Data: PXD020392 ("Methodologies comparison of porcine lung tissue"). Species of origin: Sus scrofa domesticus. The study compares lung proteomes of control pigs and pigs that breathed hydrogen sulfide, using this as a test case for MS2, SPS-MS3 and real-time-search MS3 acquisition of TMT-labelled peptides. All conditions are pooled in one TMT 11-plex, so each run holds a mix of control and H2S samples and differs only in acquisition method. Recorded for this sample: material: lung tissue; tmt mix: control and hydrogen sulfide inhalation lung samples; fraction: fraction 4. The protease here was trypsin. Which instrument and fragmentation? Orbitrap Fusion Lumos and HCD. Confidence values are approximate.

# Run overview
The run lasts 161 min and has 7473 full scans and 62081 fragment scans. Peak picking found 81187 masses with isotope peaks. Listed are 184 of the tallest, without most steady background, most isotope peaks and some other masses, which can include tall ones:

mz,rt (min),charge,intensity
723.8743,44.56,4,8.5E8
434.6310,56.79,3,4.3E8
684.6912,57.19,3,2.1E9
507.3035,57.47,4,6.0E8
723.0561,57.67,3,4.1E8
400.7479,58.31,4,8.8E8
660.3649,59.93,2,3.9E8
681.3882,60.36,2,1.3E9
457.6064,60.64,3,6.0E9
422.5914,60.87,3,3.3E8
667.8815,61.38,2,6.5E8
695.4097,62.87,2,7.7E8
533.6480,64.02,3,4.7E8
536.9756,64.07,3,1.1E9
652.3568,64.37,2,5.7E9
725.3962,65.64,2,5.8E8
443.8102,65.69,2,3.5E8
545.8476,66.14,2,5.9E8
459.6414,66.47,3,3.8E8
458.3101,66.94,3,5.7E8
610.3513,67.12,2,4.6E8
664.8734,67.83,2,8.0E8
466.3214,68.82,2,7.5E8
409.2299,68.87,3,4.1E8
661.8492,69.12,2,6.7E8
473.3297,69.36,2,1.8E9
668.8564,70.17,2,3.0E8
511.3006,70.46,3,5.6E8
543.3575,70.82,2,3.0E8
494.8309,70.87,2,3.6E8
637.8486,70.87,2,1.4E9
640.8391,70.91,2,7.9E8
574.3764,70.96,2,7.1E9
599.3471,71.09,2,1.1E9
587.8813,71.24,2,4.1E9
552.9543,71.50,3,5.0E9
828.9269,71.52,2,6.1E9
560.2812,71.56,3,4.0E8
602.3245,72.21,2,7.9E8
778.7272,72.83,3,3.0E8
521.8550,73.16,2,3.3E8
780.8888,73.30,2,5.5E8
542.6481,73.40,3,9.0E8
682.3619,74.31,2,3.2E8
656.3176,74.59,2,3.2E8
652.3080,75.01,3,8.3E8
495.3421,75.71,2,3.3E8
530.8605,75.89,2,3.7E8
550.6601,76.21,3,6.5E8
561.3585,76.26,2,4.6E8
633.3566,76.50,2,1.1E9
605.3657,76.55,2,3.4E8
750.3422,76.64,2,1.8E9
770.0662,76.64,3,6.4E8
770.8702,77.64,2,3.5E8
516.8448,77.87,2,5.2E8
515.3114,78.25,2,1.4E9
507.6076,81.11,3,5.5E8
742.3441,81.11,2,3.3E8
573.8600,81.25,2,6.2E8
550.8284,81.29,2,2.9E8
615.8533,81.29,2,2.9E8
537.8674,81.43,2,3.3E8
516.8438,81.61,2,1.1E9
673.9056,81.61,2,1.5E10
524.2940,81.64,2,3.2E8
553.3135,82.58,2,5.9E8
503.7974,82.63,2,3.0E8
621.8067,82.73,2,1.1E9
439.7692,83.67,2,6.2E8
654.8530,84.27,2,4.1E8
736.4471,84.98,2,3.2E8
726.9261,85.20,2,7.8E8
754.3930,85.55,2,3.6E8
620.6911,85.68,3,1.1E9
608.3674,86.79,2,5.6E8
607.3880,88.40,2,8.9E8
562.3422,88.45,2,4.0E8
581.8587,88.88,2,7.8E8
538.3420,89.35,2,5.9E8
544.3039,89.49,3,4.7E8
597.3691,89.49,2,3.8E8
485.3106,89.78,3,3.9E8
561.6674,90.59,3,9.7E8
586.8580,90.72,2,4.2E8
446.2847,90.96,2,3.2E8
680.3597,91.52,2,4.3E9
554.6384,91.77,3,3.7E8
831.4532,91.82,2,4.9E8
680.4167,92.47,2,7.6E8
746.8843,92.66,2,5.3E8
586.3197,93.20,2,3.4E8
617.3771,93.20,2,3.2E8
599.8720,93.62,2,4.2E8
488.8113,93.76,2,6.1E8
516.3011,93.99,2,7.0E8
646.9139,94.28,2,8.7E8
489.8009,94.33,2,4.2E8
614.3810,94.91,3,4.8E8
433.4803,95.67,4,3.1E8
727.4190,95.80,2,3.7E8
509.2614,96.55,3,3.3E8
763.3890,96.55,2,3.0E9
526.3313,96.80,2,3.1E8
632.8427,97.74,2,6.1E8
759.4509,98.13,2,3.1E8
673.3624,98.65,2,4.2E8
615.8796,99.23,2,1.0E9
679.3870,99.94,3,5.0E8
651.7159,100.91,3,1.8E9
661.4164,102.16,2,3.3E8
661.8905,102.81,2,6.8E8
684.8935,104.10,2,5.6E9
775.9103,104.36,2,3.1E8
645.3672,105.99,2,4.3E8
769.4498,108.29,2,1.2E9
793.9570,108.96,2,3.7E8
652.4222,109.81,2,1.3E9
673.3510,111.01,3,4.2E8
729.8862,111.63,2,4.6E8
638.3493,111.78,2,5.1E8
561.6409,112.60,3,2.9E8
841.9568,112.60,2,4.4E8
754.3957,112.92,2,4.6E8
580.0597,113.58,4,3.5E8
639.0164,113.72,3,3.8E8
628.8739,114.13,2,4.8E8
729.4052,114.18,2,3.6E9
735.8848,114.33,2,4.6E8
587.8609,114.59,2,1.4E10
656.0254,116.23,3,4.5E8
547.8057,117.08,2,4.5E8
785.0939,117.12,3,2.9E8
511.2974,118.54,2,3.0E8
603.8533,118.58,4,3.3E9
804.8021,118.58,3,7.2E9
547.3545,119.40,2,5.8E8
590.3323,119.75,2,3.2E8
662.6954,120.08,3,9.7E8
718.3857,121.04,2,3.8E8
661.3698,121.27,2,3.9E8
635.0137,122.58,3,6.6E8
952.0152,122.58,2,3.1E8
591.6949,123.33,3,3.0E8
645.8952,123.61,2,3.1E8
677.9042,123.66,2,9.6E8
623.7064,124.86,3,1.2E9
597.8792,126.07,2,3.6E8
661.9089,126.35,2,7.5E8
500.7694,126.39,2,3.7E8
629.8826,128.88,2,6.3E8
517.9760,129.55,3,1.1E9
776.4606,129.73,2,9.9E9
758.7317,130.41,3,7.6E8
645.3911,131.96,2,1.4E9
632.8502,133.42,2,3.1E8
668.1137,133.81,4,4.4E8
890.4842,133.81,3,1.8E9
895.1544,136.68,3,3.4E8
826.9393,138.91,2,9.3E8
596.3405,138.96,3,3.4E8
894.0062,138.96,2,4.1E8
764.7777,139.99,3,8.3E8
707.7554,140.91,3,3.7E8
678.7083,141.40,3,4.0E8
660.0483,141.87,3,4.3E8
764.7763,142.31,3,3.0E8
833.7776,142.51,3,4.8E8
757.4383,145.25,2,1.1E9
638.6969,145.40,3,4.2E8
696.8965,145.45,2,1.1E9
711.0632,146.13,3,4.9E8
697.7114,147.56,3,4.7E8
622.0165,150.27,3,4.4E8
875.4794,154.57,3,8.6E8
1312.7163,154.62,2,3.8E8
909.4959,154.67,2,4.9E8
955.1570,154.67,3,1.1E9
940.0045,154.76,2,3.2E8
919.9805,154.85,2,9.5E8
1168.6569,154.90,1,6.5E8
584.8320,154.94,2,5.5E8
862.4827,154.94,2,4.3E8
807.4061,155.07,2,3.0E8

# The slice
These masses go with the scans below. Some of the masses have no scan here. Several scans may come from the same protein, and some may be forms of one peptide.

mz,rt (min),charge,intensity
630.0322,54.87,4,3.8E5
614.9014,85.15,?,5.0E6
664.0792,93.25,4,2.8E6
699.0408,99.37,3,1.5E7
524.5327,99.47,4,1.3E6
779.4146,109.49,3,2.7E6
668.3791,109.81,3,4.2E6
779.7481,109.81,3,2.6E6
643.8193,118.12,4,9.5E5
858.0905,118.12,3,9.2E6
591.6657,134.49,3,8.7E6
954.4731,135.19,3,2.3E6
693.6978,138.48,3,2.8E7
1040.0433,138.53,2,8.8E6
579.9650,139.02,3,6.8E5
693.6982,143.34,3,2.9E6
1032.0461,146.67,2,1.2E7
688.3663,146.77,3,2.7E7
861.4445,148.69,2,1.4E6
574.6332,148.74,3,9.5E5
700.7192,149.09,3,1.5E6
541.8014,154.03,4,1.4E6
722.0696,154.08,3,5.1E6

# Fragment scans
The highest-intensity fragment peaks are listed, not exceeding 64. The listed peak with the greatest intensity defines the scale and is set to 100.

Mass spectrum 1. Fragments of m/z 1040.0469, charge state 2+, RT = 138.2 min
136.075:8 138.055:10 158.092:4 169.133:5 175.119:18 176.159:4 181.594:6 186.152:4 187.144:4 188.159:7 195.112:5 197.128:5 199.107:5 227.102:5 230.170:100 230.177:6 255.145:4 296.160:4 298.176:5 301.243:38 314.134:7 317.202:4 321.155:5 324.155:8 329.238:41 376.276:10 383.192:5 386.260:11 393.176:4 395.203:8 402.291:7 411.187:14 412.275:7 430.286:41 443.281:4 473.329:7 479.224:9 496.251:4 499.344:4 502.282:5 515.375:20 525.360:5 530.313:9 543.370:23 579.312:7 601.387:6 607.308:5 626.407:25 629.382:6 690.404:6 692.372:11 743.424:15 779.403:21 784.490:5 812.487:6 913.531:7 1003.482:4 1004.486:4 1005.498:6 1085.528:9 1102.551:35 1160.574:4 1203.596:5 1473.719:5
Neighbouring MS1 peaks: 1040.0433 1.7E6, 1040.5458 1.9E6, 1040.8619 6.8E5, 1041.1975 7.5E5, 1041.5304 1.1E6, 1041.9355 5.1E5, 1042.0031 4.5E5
Sequence: (+229.16)-VTIM(+15.99)WTPPESPVTGYR (confident, 99%)
From: Fibronectin (A0A4X1ULS9)
Peak annotations: Y immonium = 136.075 | y1-17 = 158.092 | int(PV-28) = 169.133 | y1 = 175.119 | int(PP) = 195.112 | int(PV) = 197.128 | int(TP) = 199.107 | int(PE) = 227.102 | intact tag = 230.170 | int(TPP) = 296.160 | int(PVT) = 298.176 | a1 = 301.243 | int(PES) = 314.134 | y2-17 = 321.155 | int(PPE) = 324.155 | b1 = 329.238 | y3 = 395.203 | a2 = 402.291 | int(PPES) = 411.187 | b2-18 = 412.275 | b2 = 430.286 | y4-17 = 479.224 | y4 = 496.251 | a3 = 515.375 | b3-18 = 525.360 | b3 = 543.370 | int(PPESPV) = 607.308 | b4-64 = 626.407 | b4 = 690.404 | y6 = 692.372 | y7 = 779.403 | b5-64 = 812.487 | b6-64 = 913.531 | y9 = 1005.498 | y10-17 = 1085.528 | y10 = 1102.551 | y11 = 1203.596

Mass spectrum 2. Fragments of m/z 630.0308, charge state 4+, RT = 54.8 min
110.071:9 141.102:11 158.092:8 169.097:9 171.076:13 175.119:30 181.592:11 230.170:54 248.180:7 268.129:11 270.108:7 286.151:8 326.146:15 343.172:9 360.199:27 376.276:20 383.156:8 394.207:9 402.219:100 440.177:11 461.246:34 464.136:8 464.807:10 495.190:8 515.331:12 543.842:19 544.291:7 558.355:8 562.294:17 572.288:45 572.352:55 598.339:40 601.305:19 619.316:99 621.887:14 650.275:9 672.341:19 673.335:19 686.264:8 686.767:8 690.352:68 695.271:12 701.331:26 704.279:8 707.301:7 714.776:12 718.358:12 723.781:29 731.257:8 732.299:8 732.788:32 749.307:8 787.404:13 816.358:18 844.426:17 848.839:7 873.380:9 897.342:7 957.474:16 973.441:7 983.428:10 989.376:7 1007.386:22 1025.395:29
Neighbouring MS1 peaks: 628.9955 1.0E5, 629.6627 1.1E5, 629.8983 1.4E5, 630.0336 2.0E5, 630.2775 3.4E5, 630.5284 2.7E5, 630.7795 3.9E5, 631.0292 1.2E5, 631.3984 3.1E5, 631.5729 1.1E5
Sequence: no reliable match

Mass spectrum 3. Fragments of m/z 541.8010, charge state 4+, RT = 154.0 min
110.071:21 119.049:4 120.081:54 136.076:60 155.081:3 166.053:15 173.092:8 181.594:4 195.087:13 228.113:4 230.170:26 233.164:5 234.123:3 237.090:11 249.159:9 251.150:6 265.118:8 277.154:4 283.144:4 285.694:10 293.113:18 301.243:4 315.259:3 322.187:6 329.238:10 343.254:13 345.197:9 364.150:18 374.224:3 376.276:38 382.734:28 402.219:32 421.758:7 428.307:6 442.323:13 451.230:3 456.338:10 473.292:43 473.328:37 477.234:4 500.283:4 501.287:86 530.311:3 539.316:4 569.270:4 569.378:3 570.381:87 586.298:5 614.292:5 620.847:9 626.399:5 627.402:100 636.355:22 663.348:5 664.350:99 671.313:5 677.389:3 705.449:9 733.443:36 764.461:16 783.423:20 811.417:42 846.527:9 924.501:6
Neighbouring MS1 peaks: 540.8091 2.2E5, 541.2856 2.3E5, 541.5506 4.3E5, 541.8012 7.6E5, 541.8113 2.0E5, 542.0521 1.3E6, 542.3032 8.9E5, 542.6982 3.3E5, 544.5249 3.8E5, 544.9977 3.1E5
Sequence: (+229.16)-DGVYFLYEALHGPPK(+229.16) (confident, 99%)
From: Adenylosuccinate synthetase isozyme 2 (ADSS2, A4Z6H1)
Peak annotations: H immonium = 110.071 | F immonium = 120.081 | Y immonium = 136.076 | int(GP) = 155.081 | int(HG) = 195.087 | intact tag = 230.170 | int(LY-28) = 249.159 | int(LH) = 251.150 | int(YE-28) = 265.118 | int(LY) = 277.154 | y3^2 = 285.694 | int(YE) = 293.113 | int(ALH) = 322.187 | b1 = 345.197 | int(YEA) = 364.150 | a2 = 374.224 | y1 = 376.276 | y5^2 = 382.734 | b2 = 402.219 | int(EALH) = 451.230 | a3 = 473.292 | y2 = 473.328 | int(LYEA) = 477.234 | b3 = 501.287 | y8-18^2 = 530.311 | y8^2 = 539.316 | y3 = 570.381 | y9^2 = 620.847 | y4 = 627.402 | a4 = 636.355 | b4 = 664.350 | y10^2 = 677.389 | y5 = 764.461 | a5 = 783.423 | b5 = 811.417 | b6 = 924.501

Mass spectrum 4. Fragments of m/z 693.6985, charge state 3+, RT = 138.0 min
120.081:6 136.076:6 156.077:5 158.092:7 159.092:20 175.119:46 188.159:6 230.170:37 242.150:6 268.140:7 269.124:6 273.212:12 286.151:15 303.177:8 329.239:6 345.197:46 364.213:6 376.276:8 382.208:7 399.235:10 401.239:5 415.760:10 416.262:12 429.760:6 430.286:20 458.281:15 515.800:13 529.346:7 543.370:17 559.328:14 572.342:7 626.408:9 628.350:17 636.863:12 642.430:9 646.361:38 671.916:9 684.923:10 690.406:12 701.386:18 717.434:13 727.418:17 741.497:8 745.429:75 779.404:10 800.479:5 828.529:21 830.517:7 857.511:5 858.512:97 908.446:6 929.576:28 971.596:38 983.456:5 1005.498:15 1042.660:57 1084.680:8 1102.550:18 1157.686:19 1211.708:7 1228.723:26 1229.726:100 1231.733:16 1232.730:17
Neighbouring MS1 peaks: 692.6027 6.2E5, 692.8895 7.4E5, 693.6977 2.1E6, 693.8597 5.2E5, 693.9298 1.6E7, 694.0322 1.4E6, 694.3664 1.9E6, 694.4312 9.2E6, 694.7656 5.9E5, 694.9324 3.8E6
The same neutral mass as scan 1, at another charge and at about the same time. The peaks in common include that scan's b1, b2, b3, b4, y1, y7, y9 and y10.
Sequence: (+229.16)-VTIM(+15.99)WTPPESPVTGYR (confident, 99%)
From: Fibronectin (A0A4X1ULS9)
Peak annotations: Y immonium = 136.076 | y1-17 = 158.092 | W immonium = 159.092 | y1 = 175.119 | intact tag = 230.170 | b1 = 329.239 | b2 = 430.286 | b3 = 543.370 | b4-64 = 626.408 | b4 = 690.406 | y7 = 779.404 | y8 = 908.446 | y9 = 1005.498 | y10 = 1102.550
Apparently also in the isolation window: (+229.16)-DLTSVLILQR/2 at m/z 693.93, with y2 = 303.177 | y3 = 416.262 | b2 = 458.281 | y4 = 529.346 | b3 = 559.328 | y5 = 642.430 | b4 = 646.361 | y6 = 741.497 | b5 = 745.429 | y7 = 828.529 | b6 = 858.512 | y8 = 929.576 | b7 = 971.596 | y9 = 1042.660 | b8 = 1084.680

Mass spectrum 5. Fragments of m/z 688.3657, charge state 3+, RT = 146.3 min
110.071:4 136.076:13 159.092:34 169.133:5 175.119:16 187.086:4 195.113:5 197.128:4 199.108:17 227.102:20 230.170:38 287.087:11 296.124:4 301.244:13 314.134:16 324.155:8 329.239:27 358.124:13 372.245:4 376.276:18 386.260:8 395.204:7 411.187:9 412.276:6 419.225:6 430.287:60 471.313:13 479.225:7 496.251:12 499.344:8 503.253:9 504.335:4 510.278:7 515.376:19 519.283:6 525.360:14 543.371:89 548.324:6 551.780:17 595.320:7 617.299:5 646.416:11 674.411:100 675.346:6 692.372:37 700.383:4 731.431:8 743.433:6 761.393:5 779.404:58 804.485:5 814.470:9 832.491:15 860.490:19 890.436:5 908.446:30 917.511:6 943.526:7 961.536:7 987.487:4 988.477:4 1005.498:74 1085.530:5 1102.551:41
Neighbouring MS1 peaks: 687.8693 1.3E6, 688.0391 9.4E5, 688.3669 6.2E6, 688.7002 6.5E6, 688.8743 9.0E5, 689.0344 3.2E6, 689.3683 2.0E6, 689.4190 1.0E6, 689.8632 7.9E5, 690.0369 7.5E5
Relative to scan 4, the neutral mass is about 16.00 Da lighter. The peaks in common include that scan's b1, b2, b3, y1, y7, y8, y9 and y10. Moved by the same mass: scan 4's b4 to 674.411.
Sequence: (+229.16)-VTIMWTPPESPVTGYR (confident, 99%)
From: Fibronectin (A0A4X1ULS9)
Peak annotations: Y immonium = 136.076 | W immonium = 159.092 | int(PV-28) = 169.133 | y1 = 175.119 | int(PP) = 195.113 | int(PV) = 197.128 | int(TP) = 199.108 | int(PE) = 227.102 | intact tag = 230.170 | int(PES-18) = 296.124 | a1 = 301.244 | int(PES) = 314.134 | int(PPE) = 324.155 | b1 = 329.239 | y3 = 395.204 | int(PPES) = 411.187 | b2-18 = 412.276 | b2 = 430.287 | y4-17 = 479.225 | y4 = 496.251 | y9^2 = 503.253 | a3 = 515.376 | b3-18 = 525.360 | b3 = 543.371 | y10^2 = 551.780 | y5 = 595.320 | a4 = 646.416 | b4 = 674.411 | y6-17 = 675.346 | y6 = 692.372 | y7-18 = 761.393 | y7 = 779.404 | a5 = 832.491 | b5 = 860.490 | y8-18 = 890.436 | y8 = 908.446 | b6-18 = 943.526 | b6 = 961.536 | y9-18 = 987.487 | y9-17 = 988.477 | y9 = 1005.498 | y10-17 = 1085.530 | y10 = 1102.551

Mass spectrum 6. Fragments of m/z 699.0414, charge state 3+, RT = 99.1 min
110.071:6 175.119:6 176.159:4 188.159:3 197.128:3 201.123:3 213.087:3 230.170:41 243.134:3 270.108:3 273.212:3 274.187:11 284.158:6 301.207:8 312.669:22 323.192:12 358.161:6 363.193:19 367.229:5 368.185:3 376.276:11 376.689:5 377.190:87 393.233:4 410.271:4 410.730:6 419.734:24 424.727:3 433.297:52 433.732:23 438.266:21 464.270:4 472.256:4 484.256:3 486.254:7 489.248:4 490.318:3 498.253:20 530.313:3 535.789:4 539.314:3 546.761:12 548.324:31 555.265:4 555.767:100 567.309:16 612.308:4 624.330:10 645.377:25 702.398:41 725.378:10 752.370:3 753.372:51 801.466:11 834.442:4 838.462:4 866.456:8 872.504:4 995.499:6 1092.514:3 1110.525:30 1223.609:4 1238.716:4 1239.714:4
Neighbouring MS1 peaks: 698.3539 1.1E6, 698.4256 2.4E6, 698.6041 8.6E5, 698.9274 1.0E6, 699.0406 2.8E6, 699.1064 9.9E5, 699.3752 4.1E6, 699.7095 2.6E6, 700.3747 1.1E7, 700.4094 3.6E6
Sequence: (+229.16)-AHEGEIEDLAVGPDGK(+229.16) (confident, 99%)
From: Prolactin regulatory element-binding protein (A0A480ZCW0)
Peak annotations: H immonium = 110.071 | int(PD) = 213.087 | intact tag = 230.170 | int(EI) = 243.134 | int(GPD) = 270.108 | a1 = 273.212 | b3^2 = 284.158 | b1 = 301.207 | b4^2 = 312.669 | y4^2 = 323.192 | int(IED) = 358.161 | b5-18^2 = 368.185 | y1 = 376.276 | b5^2 = 377.190 | a2 = 410.271 | b6-18^2 = 424.727 | y2 = 433.297 | b6^2 = 433.732 | b2 = 438.266 | b7-18^2 = 489.248 | b7^2 = 498.253 | y3-18 = 530.313 | a3 = 539.314 | b8-18^2 = 546.761 | y3 = 548.324 | b8^2 = 555.767 | b3 = 567.309 | b9^2 = 612.308 | b4 = 624.330 | y4 = 645.377 | y5 = 702.398 | a5 = 725.378 | b5 = 753.372 | y6 = 801.466 | a6 = 838.462 | b6 = 866.456 | y7 = 872.504 | b7 = 995.499 | b8-18 = 1092.514 | b8 = 1110.525 | b9 = 1223.609

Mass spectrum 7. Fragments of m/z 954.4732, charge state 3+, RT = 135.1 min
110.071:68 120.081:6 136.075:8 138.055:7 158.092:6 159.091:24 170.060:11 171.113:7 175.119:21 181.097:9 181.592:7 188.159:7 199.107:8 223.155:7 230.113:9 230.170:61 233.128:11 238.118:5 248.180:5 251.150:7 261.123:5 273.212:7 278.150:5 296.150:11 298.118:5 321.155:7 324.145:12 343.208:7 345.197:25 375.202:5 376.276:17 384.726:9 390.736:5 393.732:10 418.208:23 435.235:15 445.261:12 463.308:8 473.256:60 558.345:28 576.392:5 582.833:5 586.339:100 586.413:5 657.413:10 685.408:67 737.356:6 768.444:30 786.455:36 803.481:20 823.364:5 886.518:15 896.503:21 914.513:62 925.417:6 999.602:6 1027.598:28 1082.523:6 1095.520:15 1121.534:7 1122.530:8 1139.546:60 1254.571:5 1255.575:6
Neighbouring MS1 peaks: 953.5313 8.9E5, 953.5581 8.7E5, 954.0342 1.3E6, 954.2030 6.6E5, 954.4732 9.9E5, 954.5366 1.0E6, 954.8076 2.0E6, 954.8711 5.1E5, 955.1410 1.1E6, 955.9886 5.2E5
Sequence: (+229.16)-DQLVTQLHWQEN(+0.98)GPTFSNTPYR (fairly confident, 90%)
From: Prolactin regulatory element-binding protein (A0A480ZCW0)
Peak annotations: H immonium = 110.071 | F immonium = 120.081 | Y immonium = 136.075 | y1-17 = 158.092 | W immonium = 159.091 | int(PT-28) = 171.113 | y1 = 175.119 | int(PT-18) = 181.097 | int(PT) = 199.107 | int(LH-28) = 223.155 | int(TQ) = 230.113 | intact tag = 230.170 | int(PY-28) = 233.128 | int(LH) = 251.150 | int(PY) = 261.123 | int(HW-28) = 296.150 | y2-17 = 321.155 | int(HW) = 324.145 | b1 = 345.197 | y3-17 = 418.208 | y3 = 435.235 | a2 = 445.261 | b2 = 473.256 | a3 = 558.345 | b8^2 = 582.833 | b3 = 586.339 | a4 = 657.413 | b4 = 685.408 | y6 = 737.356 | b5-18 = 768.444 | b5 = 786.455 | a6 = 886.518 | b6-18 = 896.503 | b6 = 914.513 | a7 = 999.602 | b7 = 1027.598 | y9 = 1082.523 | y10-18 = 1121.534 | y10-17 = 1122.530 | y10 = 1139.546 | y11 = 1254.571 | y11 M+1 = 1255.575

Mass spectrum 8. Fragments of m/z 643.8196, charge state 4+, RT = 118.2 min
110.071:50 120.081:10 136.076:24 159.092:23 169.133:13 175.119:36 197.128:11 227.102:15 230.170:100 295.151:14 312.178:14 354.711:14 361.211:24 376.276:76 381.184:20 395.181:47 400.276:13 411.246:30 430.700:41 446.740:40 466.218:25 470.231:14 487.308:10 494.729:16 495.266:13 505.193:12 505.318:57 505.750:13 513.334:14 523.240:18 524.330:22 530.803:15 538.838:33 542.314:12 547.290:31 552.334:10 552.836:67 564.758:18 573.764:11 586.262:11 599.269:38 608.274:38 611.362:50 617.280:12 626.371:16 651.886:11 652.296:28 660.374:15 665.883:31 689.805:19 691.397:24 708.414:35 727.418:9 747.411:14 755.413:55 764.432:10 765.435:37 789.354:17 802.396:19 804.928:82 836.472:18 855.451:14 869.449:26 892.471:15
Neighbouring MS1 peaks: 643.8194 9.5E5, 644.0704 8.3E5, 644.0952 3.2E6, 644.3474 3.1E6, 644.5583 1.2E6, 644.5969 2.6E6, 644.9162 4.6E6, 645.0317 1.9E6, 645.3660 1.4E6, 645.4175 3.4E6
Sequence: (+229.16)-C(+57.02)FDHAAGGTSYVVGETWEK(+229.16) (confident, 99%)
From: Fibronectin (A0A4X1ULS9)
Peak annotations: H immonium = 110.071 | F immonium = 120.081 | Y immonium = 136.076 | W immonium = 159.092 | intact tag = 230.170 | y1 = 376.276 | b4^2 = 395.181 | b5^2 = 430.700 | b6^2 = 466.218 | y2-18 = 487.308 | b7^2 = 494.729 | y2 = 505.318 | b8^2 = 523.240 | b9-18^2 = 564.758 | b9^2 = 573.764 | b10-18^2 = 608.274 | b10^2 = 617.280 | b3 = 652.296 | b11-18^2 = 689.805 | y3 = 691.397 | b4 = 789.354

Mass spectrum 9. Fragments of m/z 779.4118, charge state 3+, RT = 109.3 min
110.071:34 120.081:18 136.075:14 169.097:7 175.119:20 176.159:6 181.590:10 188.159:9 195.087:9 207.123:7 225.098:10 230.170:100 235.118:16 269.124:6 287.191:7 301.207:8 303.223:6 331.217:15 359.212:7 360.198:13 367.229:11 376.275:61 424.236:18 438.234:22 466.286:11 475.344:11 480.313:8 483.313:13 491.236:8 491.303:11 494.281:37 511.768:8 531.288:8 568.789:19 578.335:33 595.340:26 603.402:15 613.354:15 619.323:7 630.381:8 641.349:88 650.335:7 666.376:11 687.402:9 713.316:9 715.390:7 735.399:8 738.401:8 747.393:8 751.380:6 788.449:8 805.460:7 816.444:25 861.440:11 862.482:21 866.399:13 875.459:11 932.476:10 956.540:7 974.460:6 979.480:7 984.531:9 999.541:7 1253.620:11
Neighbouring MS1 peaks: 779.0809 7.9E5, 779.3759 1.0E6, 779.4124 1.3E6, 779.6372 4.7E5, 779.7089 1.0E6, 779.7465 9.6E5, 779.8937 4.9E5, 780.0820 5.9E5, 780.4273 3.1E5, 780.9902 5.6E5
Sequence: (+229.16)-GPVFGEPAVPSHASGVSLGEGR (confident, 99%)
From: Single Ig and TIR domain containing (A0A4X1VY73)
Peak annotations: H immonium = 110.071 | F immonium = 120.081 | y1 = 175.119 | intact tag = 230.170 | b1 = 287.191 | b3 = 483.313 | y5 = 531.288 | b4 = 630.381 | b5 = 687.402 | b13^2 = 738.401 | a6 = 788.449 | b6 = 816.444 | y9 = 861.440 | y10 = 932.476 | a8 = 956.540 | b8 = 984.531 | y13 = 1253.620
Apparently also in the isolation window: (+229.16)-TYFPHFNLSHGSDQVK(+229.16)/3 at m/z 779.08, with y1 = 376.275 | y2 = 475.344 | b2 = 494.281 | y3 = 603.402 | b3 = 641.349 | y5 = 805.460 | y6 = 862.482 | b5 = 875.459 | y7 = 999.541

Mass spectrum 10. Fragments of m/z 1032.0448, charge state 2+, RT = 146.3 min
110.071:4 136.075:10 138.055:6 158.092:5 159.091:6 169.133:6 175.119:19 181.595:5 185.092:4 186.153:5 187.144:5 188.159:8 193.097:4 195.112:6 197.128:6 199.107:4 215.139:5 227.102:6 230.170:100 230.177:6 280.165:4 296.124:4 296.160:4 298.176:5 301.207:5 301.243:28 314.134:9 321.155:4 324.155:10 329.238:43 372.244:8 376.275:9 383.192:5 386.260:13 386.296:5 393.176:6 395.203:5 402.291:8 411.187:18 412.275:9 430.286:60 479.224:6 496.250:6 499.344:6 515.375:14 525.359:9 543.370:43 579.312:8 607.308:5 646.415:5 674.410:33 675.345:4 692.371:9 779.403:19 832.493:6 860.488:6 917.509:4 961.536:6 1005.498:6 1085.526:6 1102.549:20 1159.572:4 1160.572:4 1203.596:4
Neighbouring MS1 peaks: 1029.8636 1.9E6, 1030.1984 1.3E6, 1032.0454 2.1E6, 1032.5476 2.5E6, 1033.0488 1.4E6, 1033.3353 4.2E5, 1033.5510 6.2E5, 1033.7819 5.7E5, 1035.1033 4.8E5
The same neutral mass as scan 5, at another charge and at about the same time. The peaks in common include that scan's b6, y1, y3, y4, y6, y7, y9 and y10.
Sequence: (+229.16)-VTIMWTPPESPVTGYR (confident, 99%)
From: Fibronectin (A0A4X1ULS9)
Peak annotations: Y immonium = 136.075 | y1-17 = 158.092 | W immonium = 159.091 | int(PV-28) = 169.133 | y1 = 175.119 | int(SP) = 185.092 | int(TI-28) = 187.144 | int(PP) = 195.112 | int(PV) = 197.128 | int(TP) = 199.107 | int(TI) = 215.139 | int(PE) = 227.102 | intact tag = 230.170 | int(PVT-18) = 280.165 | int(PES-18) = 296.124 | int(TPP) = 296.160 | int(PVT) = 298.176 | a1 = 301.243 | int(PES) = 314.134 | y2-17 = 321.155 | int(PPE) = 324.155 | b1 = 329.238 | y3 = 395.203 | a2 = 402.291 | int(PPES) = 411.187 | b2-18 = 412.275 | b2 = 430.286 | y4-17 = 479.224 | y4 = 496.250 | a3 = 515.375 | b3-18 = 525.359 | b3 = 543.370 | int(PPESPV) = 607.308 | a4 = 646.415 | b4 = 674.410 | y6-17 = 675.345 | y6 = 692.371 | y7 = 779.403 | a5 = 832.493 | b5 = 860.488 | b6 = 961.536 | y9 = 1005.498 | y10-17 = 1085.526 | y10 = 1102.549 | y11 = 1203.596

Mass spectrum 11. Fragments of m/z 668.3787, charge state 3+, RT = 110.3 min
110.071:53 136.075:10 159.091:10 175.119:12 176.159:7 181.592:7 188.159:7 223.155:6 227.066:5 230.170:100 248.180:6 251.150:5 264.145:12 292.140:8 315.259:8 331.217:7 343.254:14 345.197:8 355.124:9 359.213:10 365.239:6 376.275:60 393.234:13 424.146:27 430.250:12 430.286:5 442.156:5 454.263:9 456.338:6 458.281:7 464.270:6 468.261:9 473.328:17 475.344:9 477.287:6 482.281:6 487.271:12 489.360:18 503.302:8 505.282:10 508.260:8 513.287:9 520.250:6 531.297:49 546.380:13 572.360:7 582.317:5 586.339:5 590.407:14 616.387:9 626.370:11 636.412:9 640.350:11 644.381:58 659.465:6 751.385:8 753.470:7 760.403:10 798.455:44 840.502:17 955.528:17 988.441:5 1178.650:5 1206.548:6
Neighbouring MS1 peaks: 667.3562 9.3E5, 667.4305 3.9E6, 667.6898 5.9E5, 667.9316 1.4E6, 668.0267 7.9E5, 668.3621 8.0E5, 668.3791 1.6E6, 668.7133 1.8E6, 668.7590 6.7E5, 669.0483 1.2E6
Sequence: (+229.16)-EATIPGHLN(+0.98)SYTIK(+229.16) (confident, 99%)
From: Fibronectin (A0A4X1ULS9)
Peak annotations: H immonium = 110.071 | Y immonium = 136.075 | int(HL-28) = 223.155 | intact tag = 230.170 | int(HL) = 251.150 | int(PGH) = 292.140 | a1 = 331.217 | b1 = 359.213 | y1 = 376.275 | b2 = 430.250 | b7^2 = 468.261 | y2 = 489.360 | a3 = 503.302 | b3-18 = 513.287 | int(PGHLN(+0.98)) = 520.250 | b3 = 531.297 | b9^2 = 582.317 | y3 = 590.407 | a4 = 616.387 | b4-18 = 626.370 | b4 = 644.381 | y4 = 753.470 | b6 = 798.455 | y5 = 840.502 | y6 = 955.528

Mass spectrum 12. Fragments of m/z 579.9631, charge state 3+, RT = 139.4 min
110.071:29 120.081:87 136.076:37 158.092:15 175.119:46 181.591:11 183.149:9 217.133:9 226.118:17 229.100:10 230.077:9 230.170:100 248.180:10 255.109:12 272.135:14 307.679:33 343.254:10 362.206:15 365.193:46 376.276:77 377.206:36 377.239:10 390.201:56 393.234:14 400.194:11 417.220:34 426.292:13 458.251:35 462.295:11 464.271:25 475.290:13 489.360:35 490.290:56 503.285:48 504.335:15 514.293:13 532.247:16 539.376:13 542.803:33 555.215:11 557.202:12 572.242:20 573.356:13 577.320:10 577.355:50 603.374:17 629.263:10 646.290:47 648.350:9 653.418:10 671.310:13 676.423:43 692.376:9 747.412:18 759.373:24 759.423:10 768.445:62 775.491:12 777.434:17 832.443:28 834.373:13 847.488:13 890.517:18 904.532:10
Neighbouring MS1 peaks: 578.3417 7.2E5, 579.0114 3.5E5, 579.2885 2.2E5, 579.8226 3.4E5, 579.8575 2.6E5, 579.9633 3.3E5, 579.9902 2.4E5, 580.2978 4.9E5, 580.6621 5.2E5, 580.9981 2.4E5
Sequence: (+229.16)-M(+15.99)LLNDFLNDQNR (confident, 99%)
From: Hydroxymethylglutaryl-CoA synthase (HMGCS1, A0A8D0V1C7)
Peak annotations: F immonium = 120.081 | y1-17 = 158.092 | y1 = 175.119 | intact tag = 230.170 | y2-17 = 272.135 | b1 = 377.206 | y3-17 = 400.194 | y3 = 417.220 | b2-64 = 426.292 | a2 = 462.295 | b2 = 490.290 | y4 = 532.247 | b3-64 = 539.376 | b3 = 603.374 | y5-17 = 629.263 | y5 = 646.290 | b4-64 = 653.418 | y6 = 759.373 | b5-64 = 768.445 | b5 = 832.443

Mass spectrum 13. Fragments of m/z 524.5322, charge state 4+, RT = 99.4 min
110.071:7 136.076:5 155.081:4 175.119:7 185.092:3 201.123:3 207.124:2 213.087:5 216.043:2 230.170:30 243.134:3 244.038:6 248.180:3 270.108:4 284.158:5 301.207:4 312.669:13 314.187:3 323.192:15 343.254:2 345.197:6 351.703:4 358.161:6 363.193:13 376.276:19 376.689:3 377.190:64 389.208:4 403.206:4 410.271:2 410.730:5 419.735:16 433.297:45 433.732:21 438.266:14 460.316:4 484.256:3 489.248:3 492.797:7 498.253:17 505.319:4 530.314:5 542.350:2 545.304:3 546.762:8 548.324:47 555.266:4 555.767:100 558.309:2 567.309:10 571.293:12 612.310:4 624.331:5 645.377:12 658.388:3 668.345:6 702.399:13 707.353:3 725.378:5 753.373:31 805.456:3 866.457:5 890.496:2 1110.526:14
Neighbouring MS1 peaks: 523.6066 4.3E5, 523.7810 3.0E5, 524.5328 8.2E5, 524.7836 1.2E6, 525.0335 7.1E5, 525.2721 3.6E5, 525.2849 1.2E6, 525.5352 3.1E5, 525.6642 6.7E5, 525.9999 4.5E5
The same neutral mass as scan 6, at another charge and at about the same time. Shared peaks include scan 6's b8^2, b9^2, y1, y2, y3, y4, y4^2 and y5.
Sequence: (+229.16)-AHEGEIEDLAVGPDGK(+229.16) (confident, 99%)
From: Prolactin regulatory element-binding protein (A0A480ZCW0)
Peak annotations: H immonium = 110.071 | int(GP) = 155.081 | int(PD-28) = 185.092 | int(PD) = 213.087 | intact tag = 230.170 | int(EI) = 243.134 | int(GPD) = 270.108 | b3^2 = 284.158 | b1 = 301.207 | b4^2 = 312.669 | y4-18^2 = 314.187 | y4^2 = 323.192 | y5^2 = 351.703 | int(IED) = 358.161 | y1 = 376.276 | b5^2 = 377.190 | a2 = 410.271 | y2 = 433.297 | b6^2 = 433.732 | b2 = 438.266 | b7-18^2 = 489.248 | b7^2 = 498.253 | y3-18 = 530.314 | b8-18^2 = 546.762 | y3 = 548.324 | b8^2 = 555.767 | b3 = 567.309 | b9^2 = 612.310 | b4 = 624.331 | y4 = 645.377 | y5 = 702.399 | a5 = 725.378 | b5 = 753.373 | b6 = 866.457 | b8 = 1110.526

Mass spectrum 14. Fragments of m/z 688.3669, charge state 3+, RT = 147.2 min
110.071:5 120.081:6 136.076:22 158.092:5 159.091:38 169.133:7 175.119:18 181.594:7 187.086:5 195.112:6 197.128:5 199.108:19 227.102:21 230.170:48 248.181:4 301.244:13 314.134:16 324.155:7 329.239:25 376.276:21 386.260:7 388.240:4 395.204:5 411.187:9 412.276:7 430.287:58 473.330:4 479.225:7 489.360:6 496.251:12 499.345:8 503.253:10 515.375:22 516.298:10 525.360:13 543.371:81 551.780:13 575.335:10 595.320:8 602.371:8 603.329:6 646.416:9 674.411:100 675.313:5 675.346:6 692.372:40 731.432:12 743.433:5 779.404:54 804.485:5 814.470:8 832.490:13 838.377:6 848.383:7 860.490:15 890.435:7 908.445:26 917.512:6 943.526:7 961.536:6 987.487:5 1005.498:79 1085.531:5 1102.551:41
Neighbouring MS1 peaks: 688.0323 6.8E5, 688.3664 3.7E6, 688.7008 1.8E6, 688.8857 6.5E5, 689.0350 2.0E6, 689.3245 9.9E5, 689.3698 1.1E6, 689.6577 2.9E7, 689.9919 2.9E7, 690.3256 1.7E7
The same precursor as scan 5. The peaks in common include scan 5's y5, y6, y7, y8, y9, y9^2, y10 and y10^2.
Sequence: (+229.16)-VTIMWTPPESPVTGYR (confident, 99%)
From: Fibronectin (A0A4X1ULS9)
Peak annotations: Y immonium = 136.076 | y1-17 = 158.092 | W immonium = 159.091 | int(PV-28) = 169.133 | y1 = 175.119 | int(PP) = 195.112 | int(PV) = 197.128 | int(TP) = 199.108 | int(PE) = 227.102 | intact tag = 230.170 | a1 = 301.244 | int(PES) = 314.134 | int(PPE) = 324.155 | b1 = 329.239 | y3 = 395.204 | int(PPES) = 411.187 | b2-18 = 412.276 | b2 = 430.287 | y4-17 = 479.225 | y4 = 496.251 | y9^2 = 503.253 | a3 = 515.375 | b3-18 = 525.360 | b3 = 543.371 | y10^2 = 551.780 | y5 = 595.320 | a4 = 646.416 | b4 = 674.411 | y6-17 = 675.346 | y6 = 692.372 | y7 = 779.404 | a5 = 832.490 | b5 = 860.490 | y8-18 = 890.435 | y8 = 908.445 | b6-18 = 943.526 | b6 = 961.536 | y9-18 = 987.487 | y9 = 1005.498 | y10-17 = 1085.531 | y10 = 1102.551

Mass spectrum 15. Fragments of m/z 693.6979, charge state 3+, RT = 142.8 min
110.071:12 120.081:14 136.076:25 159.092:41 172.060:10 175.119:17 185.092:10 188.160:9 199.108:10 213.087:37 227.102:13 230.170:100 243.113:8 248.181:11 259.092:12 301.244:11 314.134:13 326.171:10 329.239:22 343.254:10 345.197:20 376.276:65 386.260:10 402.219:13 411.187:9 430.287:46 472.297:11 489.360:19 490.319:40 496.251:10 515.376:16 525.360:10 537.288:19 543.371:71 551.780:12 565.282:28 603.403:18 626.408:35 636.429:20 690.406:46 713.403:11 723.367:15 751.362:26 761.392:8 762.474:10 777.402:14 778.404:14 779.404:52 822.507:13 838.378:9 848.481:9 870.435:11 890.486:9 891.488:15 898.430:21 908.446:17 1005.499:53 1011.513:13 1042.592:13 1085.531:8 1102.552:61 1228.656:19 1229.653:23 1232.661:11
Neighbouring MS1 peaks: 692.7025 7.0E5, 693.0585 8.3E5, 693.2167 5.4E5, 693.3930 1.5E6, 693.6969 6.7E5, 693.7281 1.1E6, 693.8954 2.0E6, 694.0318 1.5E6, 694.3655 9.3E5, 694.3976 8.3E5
The same precursor as scan 4, but 5 min later. Recurring here: scan 4's b2, b3, b4, y1, y7, y8, y9 and y10.
Sequence: (+229.16)-VTIM(+15.99)WTPPESPVTGYR (confident, 99%)
From: Fibronectin (A0A4X1ULS9)
Peak annotations: Y immonium = 136.076 | W immonium = 159.092 | y1 = 175.119 | intact tag = 230.170 | a1 = 301.244 | int(PES) = 314.134 | b1 = 329.239 | int(PPES) = 411.187 | b2 = 430.287 | y4 = 496.251 | a3 = 515.376 | b3-18 = 525.360 | b3 = 543.371 | y10^2 = 551.780 | b4-64 = 626.408 | b4 = 690.406 | y7-18 = 761.392 | y7 = 779.404 | y8 = 908.446 | y9 = 1005.499 | y10-17 = 1085.531 | y10 = 1102.552
Apparently also in the isolation window: (+229.16)-DGYWFLK(+229.16)/2 at m/z 693.90, with y1 = 376.276 | b2 = 402.219 | y2 = 489.360 | b3 = 565.282 | y3 = 636.429 | b4 = 751.362 | y4 = 822.507 | b5 = 898.430 | b6 = 1011.513 | y6 = 1042.592

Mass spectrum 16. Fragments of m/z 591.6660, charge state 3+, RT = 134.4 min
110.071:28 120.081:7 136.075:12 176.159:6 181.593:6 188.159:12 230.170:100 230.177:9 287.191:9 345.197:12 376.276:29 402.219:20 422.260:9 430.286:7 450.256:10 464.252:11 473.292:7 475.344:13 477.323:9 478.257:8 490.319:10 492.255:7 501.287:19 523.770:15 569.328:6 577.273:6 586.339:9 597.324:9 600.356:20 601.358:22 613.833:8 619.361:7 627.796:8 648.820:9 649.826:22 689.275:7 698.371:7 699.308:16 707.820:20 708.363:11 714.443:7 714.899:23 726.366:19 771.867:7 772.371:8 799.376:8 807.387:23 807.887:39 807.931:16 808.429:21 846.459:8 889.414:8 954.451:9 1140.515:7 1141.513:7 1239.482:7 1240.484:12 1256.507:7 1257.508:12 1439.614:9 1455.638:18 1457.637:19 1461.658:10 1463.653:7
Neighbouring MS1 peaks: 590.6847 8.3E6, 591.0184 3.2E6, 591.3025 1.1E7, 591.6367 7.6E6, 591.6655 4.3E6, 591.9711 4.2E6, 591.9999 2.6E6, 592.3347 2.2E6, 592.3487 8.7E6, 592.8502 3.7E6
Sequence: (+229.16)-DLQFVEVTDVK(+229.16) with a sodium ion in place of a proton (+21.982 Da) (unlocalised) (tentative, 40%)
From: Fibronectin (A0A4X1ULS9), if the peptide is right
Peak annotations: F immonium = 120.081 | intact tag = 230.170 | b1 = 345.197 | y1 = 376.276 | a2 = 430.286 | y2 = 475.344 | b3 = 586.339 | y10^2 = 714.899

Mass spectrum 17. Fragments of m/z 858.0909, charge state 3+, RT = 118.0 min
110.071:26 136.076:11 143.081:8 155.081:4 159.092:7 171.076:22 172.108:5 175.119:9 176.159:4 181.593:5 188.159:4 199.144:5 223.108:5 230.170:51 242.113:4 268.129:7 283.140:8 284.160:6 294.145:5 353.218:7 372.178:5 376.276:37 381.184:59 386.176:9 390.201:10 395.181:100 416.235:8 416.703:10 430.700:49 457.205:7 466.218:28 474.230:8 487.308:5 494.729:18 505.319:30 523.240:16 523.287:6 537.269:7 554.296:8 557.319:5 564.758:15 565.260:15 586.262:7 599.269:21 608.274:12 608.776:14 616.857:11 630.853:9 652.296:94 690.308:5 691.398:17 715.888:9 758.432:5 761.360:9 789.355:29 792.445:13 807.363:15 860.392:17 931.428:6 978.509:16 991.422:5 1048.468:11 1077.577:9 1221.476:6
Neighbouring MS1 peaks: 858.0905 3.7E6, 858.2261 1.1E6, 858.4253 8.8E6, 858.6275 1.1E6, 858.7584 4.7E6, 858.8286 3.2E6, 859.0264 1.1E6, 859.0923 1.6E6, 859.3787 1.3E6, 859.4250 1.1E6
Same neutral mass as scan 8, in a different charge state and at about the same time. Recurring here: that scan's b4^2, b5^2, b6^2, b7^2, b8^2, y1, y2 and y3.
Sequence: (+229.16)-C(+57.02)FDHAAGGTSYVVGETWEK(+229.16) (confident, 99%)
From: Fibronectin (A0A4X1ULS9)
Peak annotations: H immonium = 110.071 | Y immonium = 136.076 | int(AA) = 143.081 | W immonium = 159.092 | int(VV) = 199.144 | intact tag = 230.170 | y1 = 376.276 | b4-18^2 = 386.176 | b1 = 390.201 | b4^2 = 395.181 | b5^2 = 430.700 | b6^2 = 466.218 | y2-18 = 487.308 | b7^2 = 494.729 | y2 = 505.319 | b8^2 = 523.240 | b2 = 537.269 | b9-18^2 = 564.758 | b9-18^2 M+1 = 565.260 | b10-18^2 = 608.274 | b10-18^2 M+1 = 608.776 | b3 = 652.296 | y3 = 691.398 | a4 = 761.360 | b4 = 789.355 | y4 = 792.445 | b5 = 860.392 | b6 = 931.428 | y6 = 978.509 | y7 = 1077.577

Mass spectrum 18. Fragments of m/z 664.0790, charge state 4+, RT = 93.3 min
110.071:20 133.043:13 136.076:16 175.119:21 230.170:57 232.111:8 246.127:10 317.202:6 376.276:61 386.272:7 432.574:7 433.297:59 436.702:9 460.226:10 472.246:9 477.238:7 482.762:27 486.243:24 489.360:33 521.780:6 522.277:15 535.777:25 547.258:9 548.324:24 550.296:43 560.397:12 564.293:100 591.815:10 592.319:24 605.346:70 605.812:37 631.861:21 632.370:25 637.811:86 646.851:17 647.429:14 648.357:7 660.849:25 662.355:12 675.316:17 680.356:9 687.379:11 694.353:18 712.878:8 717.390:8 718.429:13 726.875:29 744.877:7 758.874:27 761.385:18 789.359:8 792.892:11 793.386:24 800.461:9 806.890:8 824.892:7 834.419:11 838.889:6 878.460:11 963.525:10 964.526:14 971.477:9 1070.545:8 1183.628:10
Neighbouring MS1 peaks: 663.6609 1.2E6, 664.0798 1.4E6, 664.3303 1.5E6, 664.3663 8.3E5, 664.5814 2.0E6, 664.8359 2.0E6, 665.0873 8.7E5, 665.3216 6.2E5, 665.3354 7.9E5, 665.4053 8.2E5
Sequence: (+229.16)-RPHETGGYM(+15.99)LEC(+57.02)VC(+57.02)LGN(+0.98)GK(+229.16) (confident, 99%)
From: Fibronectin (A0A4X1ULS9)
Peak annotations: H immonium = 110.071 | C(cam) immonium = 133.043 | Y immonium = 136.076 | intact tag = 230.170 | y1 = 376.276 | b1 = 386.272 | y2 = 433.297 | b7^2 = 482.762 | y3 = 548.324 | b8^2 = 564.293 | y4 = 605.346 | b9^2 = 637.811 | b10^2 = 694.353 | y5 = 718.429 | b11^2 = 758.874 | b12^2 = 838.889 | y6 = 878.460 | b7 = 964.526

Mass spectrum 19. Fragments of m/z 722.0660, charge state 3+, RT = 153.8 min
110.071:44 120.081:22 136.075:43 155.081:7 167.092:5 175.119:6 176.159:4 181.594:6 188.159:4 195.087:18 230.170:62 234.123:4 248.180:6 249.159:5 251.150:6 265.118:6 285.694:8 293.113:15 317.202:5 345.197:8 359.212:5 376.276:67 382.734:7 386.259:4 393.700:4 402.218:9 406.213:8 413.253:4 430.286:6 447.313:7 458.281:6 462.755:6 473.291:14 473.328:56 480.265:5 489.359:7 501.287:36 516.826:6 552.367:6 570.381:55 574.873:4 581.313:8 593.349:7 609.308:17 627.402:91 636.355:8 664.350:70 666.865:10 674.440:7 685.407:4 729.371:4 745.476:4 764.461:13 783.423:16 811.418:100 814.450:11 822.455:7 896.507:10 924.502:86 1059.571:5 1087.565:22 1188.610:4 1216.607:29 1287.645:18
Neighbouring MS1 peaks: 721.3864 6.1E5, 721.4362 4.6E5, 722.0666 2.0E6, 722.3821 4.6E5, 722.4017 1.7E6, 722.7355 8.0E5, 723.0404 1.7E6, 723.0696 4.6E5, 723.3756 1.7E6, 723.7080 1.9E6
The same neutral mass as scan 3, in a different charge state and at about the same time. The peaks in common include scan 3's b6, y1, y2, y3, y3^2, y4, y5 and y5^2.
Sequence: (+229.16)-DGVYFLYEALHGPPK(+229.16) (confident, 99%)
From: Adenylosuccinate synthetase isozyme 2 (ADSS2, A4Z6H1)
Peak annotations: H immonium = 110.071 | F immonium = 120.081 | Y immonium = 136.075 | int(GP) = 155.081 | int(HG-28) = 167.092 | int(HG) = 195.087 | intact tag = 230.170 | int(LH) = 251.150 | int(YE-28) = 265.118 | y3^2 = 285.694 | int(YE) = 293.113 | a1 = 317.202 | b1 = 345.197 | y1 = 376.276 | y5^2 = 382.734 | b2 = 402.218 | a3 = 473.291 | y2 = 473.328 | b3 = 501.287 | y3-18 = 552.367 | y3 = 570.381 | y4 = 627.402 | a4 = 636.355 | b4 = 664.350 | y5 = 764.461 | a5 = 783.423 | b5 = 811.418 | a6 = 896.507 | b6 = 924.502 | a7 = 1059.571 | b7 = 1087.565 | a8 = 1188.610 | b8 = 1216.607 | b9 = 1287.645

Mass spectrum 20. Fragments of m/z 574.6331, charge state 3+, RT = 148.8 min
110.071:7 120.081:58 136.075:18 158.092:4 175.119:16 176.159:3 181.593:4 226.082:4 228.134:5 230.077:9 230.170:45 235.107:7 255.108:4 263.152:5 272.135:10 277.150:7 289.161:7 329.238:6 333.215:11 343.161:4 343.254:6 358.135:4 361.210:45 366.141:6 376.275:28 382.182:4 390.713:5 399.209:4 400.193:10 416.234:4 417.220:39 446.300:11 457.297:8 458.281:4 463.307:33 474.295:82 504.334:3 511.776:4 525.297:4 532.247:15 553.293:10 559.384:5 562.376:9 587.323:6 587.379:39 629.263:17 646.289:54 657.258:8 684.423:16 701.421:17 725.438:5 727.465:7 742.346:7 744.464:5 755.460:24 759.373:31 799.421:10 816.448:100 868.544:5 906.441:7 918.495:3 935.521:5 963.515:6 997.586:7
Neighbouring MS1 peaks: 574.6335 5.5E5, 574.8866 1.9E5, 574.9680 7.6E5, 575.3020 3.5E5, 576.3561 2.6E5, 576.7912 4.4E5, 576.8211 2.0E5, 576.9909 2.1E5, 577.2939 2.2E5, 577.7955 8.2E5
Against scan 12, the neutral mass is about 15.99 Da lighter. Recurring here: that scan's y1, y3, y4, y5 and y6. Moved by the same mass: that scan's b1 to 361.210, b2 to 474.295, b3 to 587.379, b5 to 816.448.
Sequence: (+229.16)-MLLNDFLNDQNR (confident, 99%)
From: Hydroxymethylglutaryl-CoA synthase (HMGCS1, A0A8D0V1C7)
Peak annotations: F immonium = 120.081 | y1-17 = 158.092 | y1 = 175.119 | int(LN) = 228.134 | int(ND) = 230.077 | intact tag = 230.170 | y2-17 = 272.135 | y2 = 289.161 | a1 = 333.215 | int(LND) = 343.161 | int(NDQ) = 358.135 | b1 = 361.210 | y3-18 = 399.209 | y3-17 = 400.193 | y3 = 417.220 | a2 = 446.300 | b2 = 474.295 | y4 = 532.247 | a3 = 559.384 | b3 = 587.379 | y5-17 = 629.263 | y5 = 646.289 | b4 = 701.421 | y6-17 = 742.346 | y6 = 759.373 | b5-17 = 799.421 | b5 = 816.448 | y7 = 906.441 | a6 = 935.521 | b6 = 963.515

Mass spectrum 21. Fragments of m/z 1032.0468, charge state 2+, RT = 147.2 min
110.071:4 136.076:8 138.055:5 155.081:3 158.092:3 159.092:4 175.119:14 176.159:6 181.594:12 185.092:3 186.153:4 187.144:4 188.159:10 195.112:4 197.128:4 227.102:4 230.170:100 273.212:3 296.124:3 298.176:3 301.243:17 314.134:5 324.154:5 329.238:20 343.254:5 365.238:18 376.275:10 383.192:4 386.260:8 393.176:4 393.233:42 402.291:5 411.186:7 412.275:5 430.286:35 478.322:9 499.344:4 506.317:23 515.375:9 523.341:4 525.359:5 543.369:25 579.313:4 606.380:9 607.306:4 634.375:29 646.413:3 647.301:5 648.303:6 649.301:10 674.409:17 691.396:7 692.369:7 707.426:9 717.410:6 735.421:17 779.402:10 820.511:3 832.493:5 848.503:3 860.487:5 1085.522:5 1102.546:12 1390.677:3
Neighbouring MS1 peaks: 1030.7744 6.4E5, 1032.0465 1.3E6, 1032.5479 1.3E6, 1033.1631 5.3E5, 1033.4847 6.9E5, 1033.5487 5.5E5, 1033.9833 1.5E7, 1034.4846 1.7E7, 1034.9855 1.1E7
Same neutral mass as scan 14, at another charge and at about the same time. The peaks in common include scan 14's b2, b3, b4, b5, y1, y6, y7 and y10.
Sequence: (+229.16)-VTIMWTPPESPVTGYR (confident, 99%)
From: Fibronectin (A0A4X1ULS9)
Peak annotations: Y immonium = 136.076 | y1-17 = 158.092 | W immonium = 159.092 | y1 = 175.119 | intact tag = 230.170 | int(PES-18) = 296.124 | int(PVT) = 298.176 | a1 = 301.243 | int(PES) = 314.134 | int(PPE) = 324.154 | b1 = 329.238 | a2 = 402.291 | int(PPES) = 411.186 | b2-18 = 412.275 | b2 = 430.286 | a3 = 515.375 | b3-18 = 525.359 | b3 = 543.369 | int(PPESPV) = 607.306 | a4 = 646.413 | b4 = 674.409 | y6 = 692.369 | y7 = 779.402 | a5 = 832.493 | b5 = 860.487 | y10-17 = 1085.522 | y10 = 1102.546

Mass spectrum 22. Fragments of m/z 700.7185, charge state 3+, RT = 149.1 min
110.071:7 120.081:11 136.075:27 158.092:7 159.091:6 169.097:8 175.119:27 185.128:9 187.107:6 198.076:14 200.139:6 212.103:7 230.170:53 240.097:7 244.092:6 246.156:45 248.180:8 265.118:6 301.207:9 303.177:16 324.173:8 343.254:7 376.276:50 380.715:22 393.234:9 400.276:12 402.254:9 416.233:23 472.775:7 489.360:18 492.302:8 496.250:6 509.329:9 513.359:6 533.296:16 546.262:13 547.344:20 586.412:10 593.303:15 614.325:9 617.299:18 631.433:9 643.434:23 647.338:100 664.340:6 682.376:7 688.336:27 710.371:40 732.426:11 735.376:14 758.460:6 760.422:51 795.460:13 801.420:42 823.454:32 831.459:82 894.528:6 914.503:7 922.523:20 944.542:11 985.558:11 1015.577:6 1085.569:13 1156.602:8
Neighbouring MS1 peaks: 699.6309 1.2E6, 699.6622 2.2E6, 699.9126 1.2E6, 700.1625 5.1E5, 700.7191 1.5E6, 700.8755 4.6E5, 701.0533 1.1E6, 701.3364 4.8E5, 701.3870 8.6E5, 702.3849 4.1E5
Sequence: (+229.16)-ATMNLALAGNILAAGQDAR (confident, 99%)
From: Prolactin regulatory element-binding protein (A0A480ZCW0)
Peak annotations: y1-17 = 158.092 | y1 = 175.119 | int(LA) = 185.128 | intact tag = 230.170 | int(QD) = 244.092 | y2 = 246.156 | b1 = 301.207 | b2 = 402.254 | b3 = 533.296 | y5 = 546.262 | y6 = 617.299 | b4 = 647.338 | y7 = 688.336 | a5 = 732.426 | b5 = 760.422 | y8 = 801.420 | b6 = 831.459 | y9 = 914.503 | b7 = 944.542 | b8 = 1015.577 | y11 = 1085.569 | y12 = 1156.602

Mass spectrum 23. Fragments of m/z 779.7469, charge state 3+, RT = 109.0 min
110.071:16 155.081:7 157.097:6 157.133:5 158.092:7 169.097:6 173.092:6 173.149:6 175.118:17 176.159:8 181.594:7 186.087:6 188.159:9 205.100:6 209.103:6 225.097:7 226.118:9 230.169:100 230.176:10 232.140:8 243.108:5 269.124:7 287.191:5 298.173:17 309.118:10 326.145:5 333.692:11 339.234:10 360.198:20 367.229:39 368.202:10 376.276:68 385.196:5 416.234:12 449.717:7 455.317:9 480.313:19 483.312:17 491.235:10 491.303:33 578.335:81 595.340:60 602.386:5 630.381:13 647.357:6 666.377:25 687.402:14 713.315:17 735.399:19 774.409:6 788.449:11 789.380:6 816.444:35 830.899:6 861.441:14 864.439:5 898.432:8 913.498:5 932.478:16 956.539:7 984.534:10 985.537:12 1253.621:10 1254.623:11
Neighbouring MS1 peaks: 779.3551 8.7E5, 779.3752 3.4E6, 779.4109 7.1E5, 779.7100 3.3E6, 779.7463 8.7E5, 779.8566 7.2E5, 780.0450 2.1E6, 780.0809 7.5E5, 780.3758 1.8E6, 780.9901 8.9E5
Sequence: (+229.16)-GPVFGEPAVPSHASGVSLGEGR picked at isotope +1 (confident, 99%)
From: Single Ig and TIR domain containing (A0A4X1VY73)
Peak annotations: H immonium = 110.071 | y1-17 = 158.092 | y1 = 175.118 | intact tag = 230.169 | y2 = 232.140 | b1 = 287.191 | a3 = 455.317 | b3 = 483.312 | a4 = 602.386 | b4 = 630.381 | b5 = 687.402 | y8 = 774.409 | a6 = 788.449 | b6 = 816.444 | y9 = 861.441 | b7 = 913.498 | y10 = 932.478 | a8 = 956.539 | b8 = 984.534 | b8 M+1 = 985.537 | y13 = 1253.621 | y13 M+1 = 1254.623

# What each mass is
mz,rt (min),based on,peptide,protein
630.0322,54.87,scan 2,not assigned,-
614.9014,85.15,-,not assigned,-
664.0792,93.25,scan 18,(+229.16)-RPHETGGYM(+15.99)LEC(+57.02)VC(+57.02)LGN(+0.98)GK(+229.16),Fibronectin (A0A4X1ULS9)
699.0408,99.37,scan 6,(+229.16)-AHEGEIEDLAVGPDGK(+229.16),Prolactin regulatory element-binding protein (A0A480ZCW0)
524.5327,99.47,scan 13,(+229.16)-AHEGEIEDLAVGPDGK(+229.16),Prolactin regulatory element-binding protein (A0A480ZCW0)
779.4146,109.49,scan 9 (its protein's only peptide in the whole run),(+229.16)-GPVFGEPAVPSHASGVSLGEGR,Single Ig and TIR domain containing (A0A4X1VY73) (rests on one peptide)
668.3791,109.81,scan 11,(+229.16)-EATIPGHLN(+0.98)SYTIK(+229.16),Fibronectin (A0A4X1ULS9)
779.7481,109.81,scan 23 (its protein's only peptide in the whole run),(+229.16)-GPVFGEPAVPSHASGVSLGEGR picked at isotope +1,Single Ig and TIR domain containing (A0A4X1VY73) (rests on one peptide)
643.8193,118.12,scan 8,(+229.16)-C(+57.02)FDHAAGGTSYVVGETWEK(+229.16),Fibronectin (A0A4X1ULS9)
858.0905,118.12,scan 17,(+229.16)-C(+57.02)FDHAAGGTSYVVGETWEK(+229.16),Fibronectin (A0A4X1ULS9)
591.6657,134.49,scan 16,(+229.16)-DLQFVEVTDVK(+229.16) + a sodium ion in place of a proton (+21.982 Da) (site open) (only a guess),"Fibronectin (A0A4X1ULS9), if the peptide is right"
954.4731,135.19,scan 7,(+229.16)-DQLVTQLHWQEN(+0.98)GPTFSNTPYR,Prolactin regulatory element-binding protein (A0A480ZCW0)
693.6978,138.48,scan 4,(+229.16)-VTIM(+15.99)WTPPESPVTGYR,Fibronectin (A0A4X1ULS9)
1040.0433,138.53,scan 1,(+229.16)-VTIM(+15.99)WTPPESPVTGYR,Fibronectin (A0A4X1ULS9)
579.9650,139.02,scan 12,(+229.16)-M(+15.99)LLNDFLNDQNR,HMGCS1
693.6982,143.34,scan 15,(+229.16)-VTIM(+15.99)WTPPESPVTGYR,Fibronectin (A0A4X1ULS9)
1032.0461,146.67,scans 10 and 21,(+229.16)-VTIMWTPPESPVTGYR,Fibronectin (A0A4X1ULS9)
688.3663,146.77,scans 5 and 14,(+229.16)-VTIMWTPPESPVTGYR,Fibronectin (A0A4X1ULS9)
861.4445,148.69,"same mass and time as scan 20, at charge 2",(+229.16)-MLLNDFLNDQNR,HMGCS1
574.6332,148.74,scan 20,(+229.16)-MLLNDFLNDQNR,HMGCS1
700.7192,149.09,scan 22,(+229.16)-ATMNLALAGNILAAGQDAR,Prolactin regulatory element-binding protein (A0A480ZCW0)
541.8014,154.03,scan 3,(+229.16)-DGVYFLYEALHGPPK(+229.16),ADSS2
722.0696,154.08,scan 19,(+229.16)-DGVYFLYEALHGPPK(+229.16),ADSS2

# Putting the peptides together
- Scans 1, 4, 5, 8, 10, 11, 14, 15, 17, 18 and 21: 4 peptides of Fibronectin (A0A4X1ULS9). These scans cover residues 153-171, 183-201, 654-667 and 921-936 of its 2379 residues. Scan 16 may belong here too.
- Scans 6, 7, 13 and 22: 3 peptides of Prolactin regulatory element-binding protein (A0A480ZCW0). These scans cover residues 164-182, 288-303 and 319-340 of its 511 residues.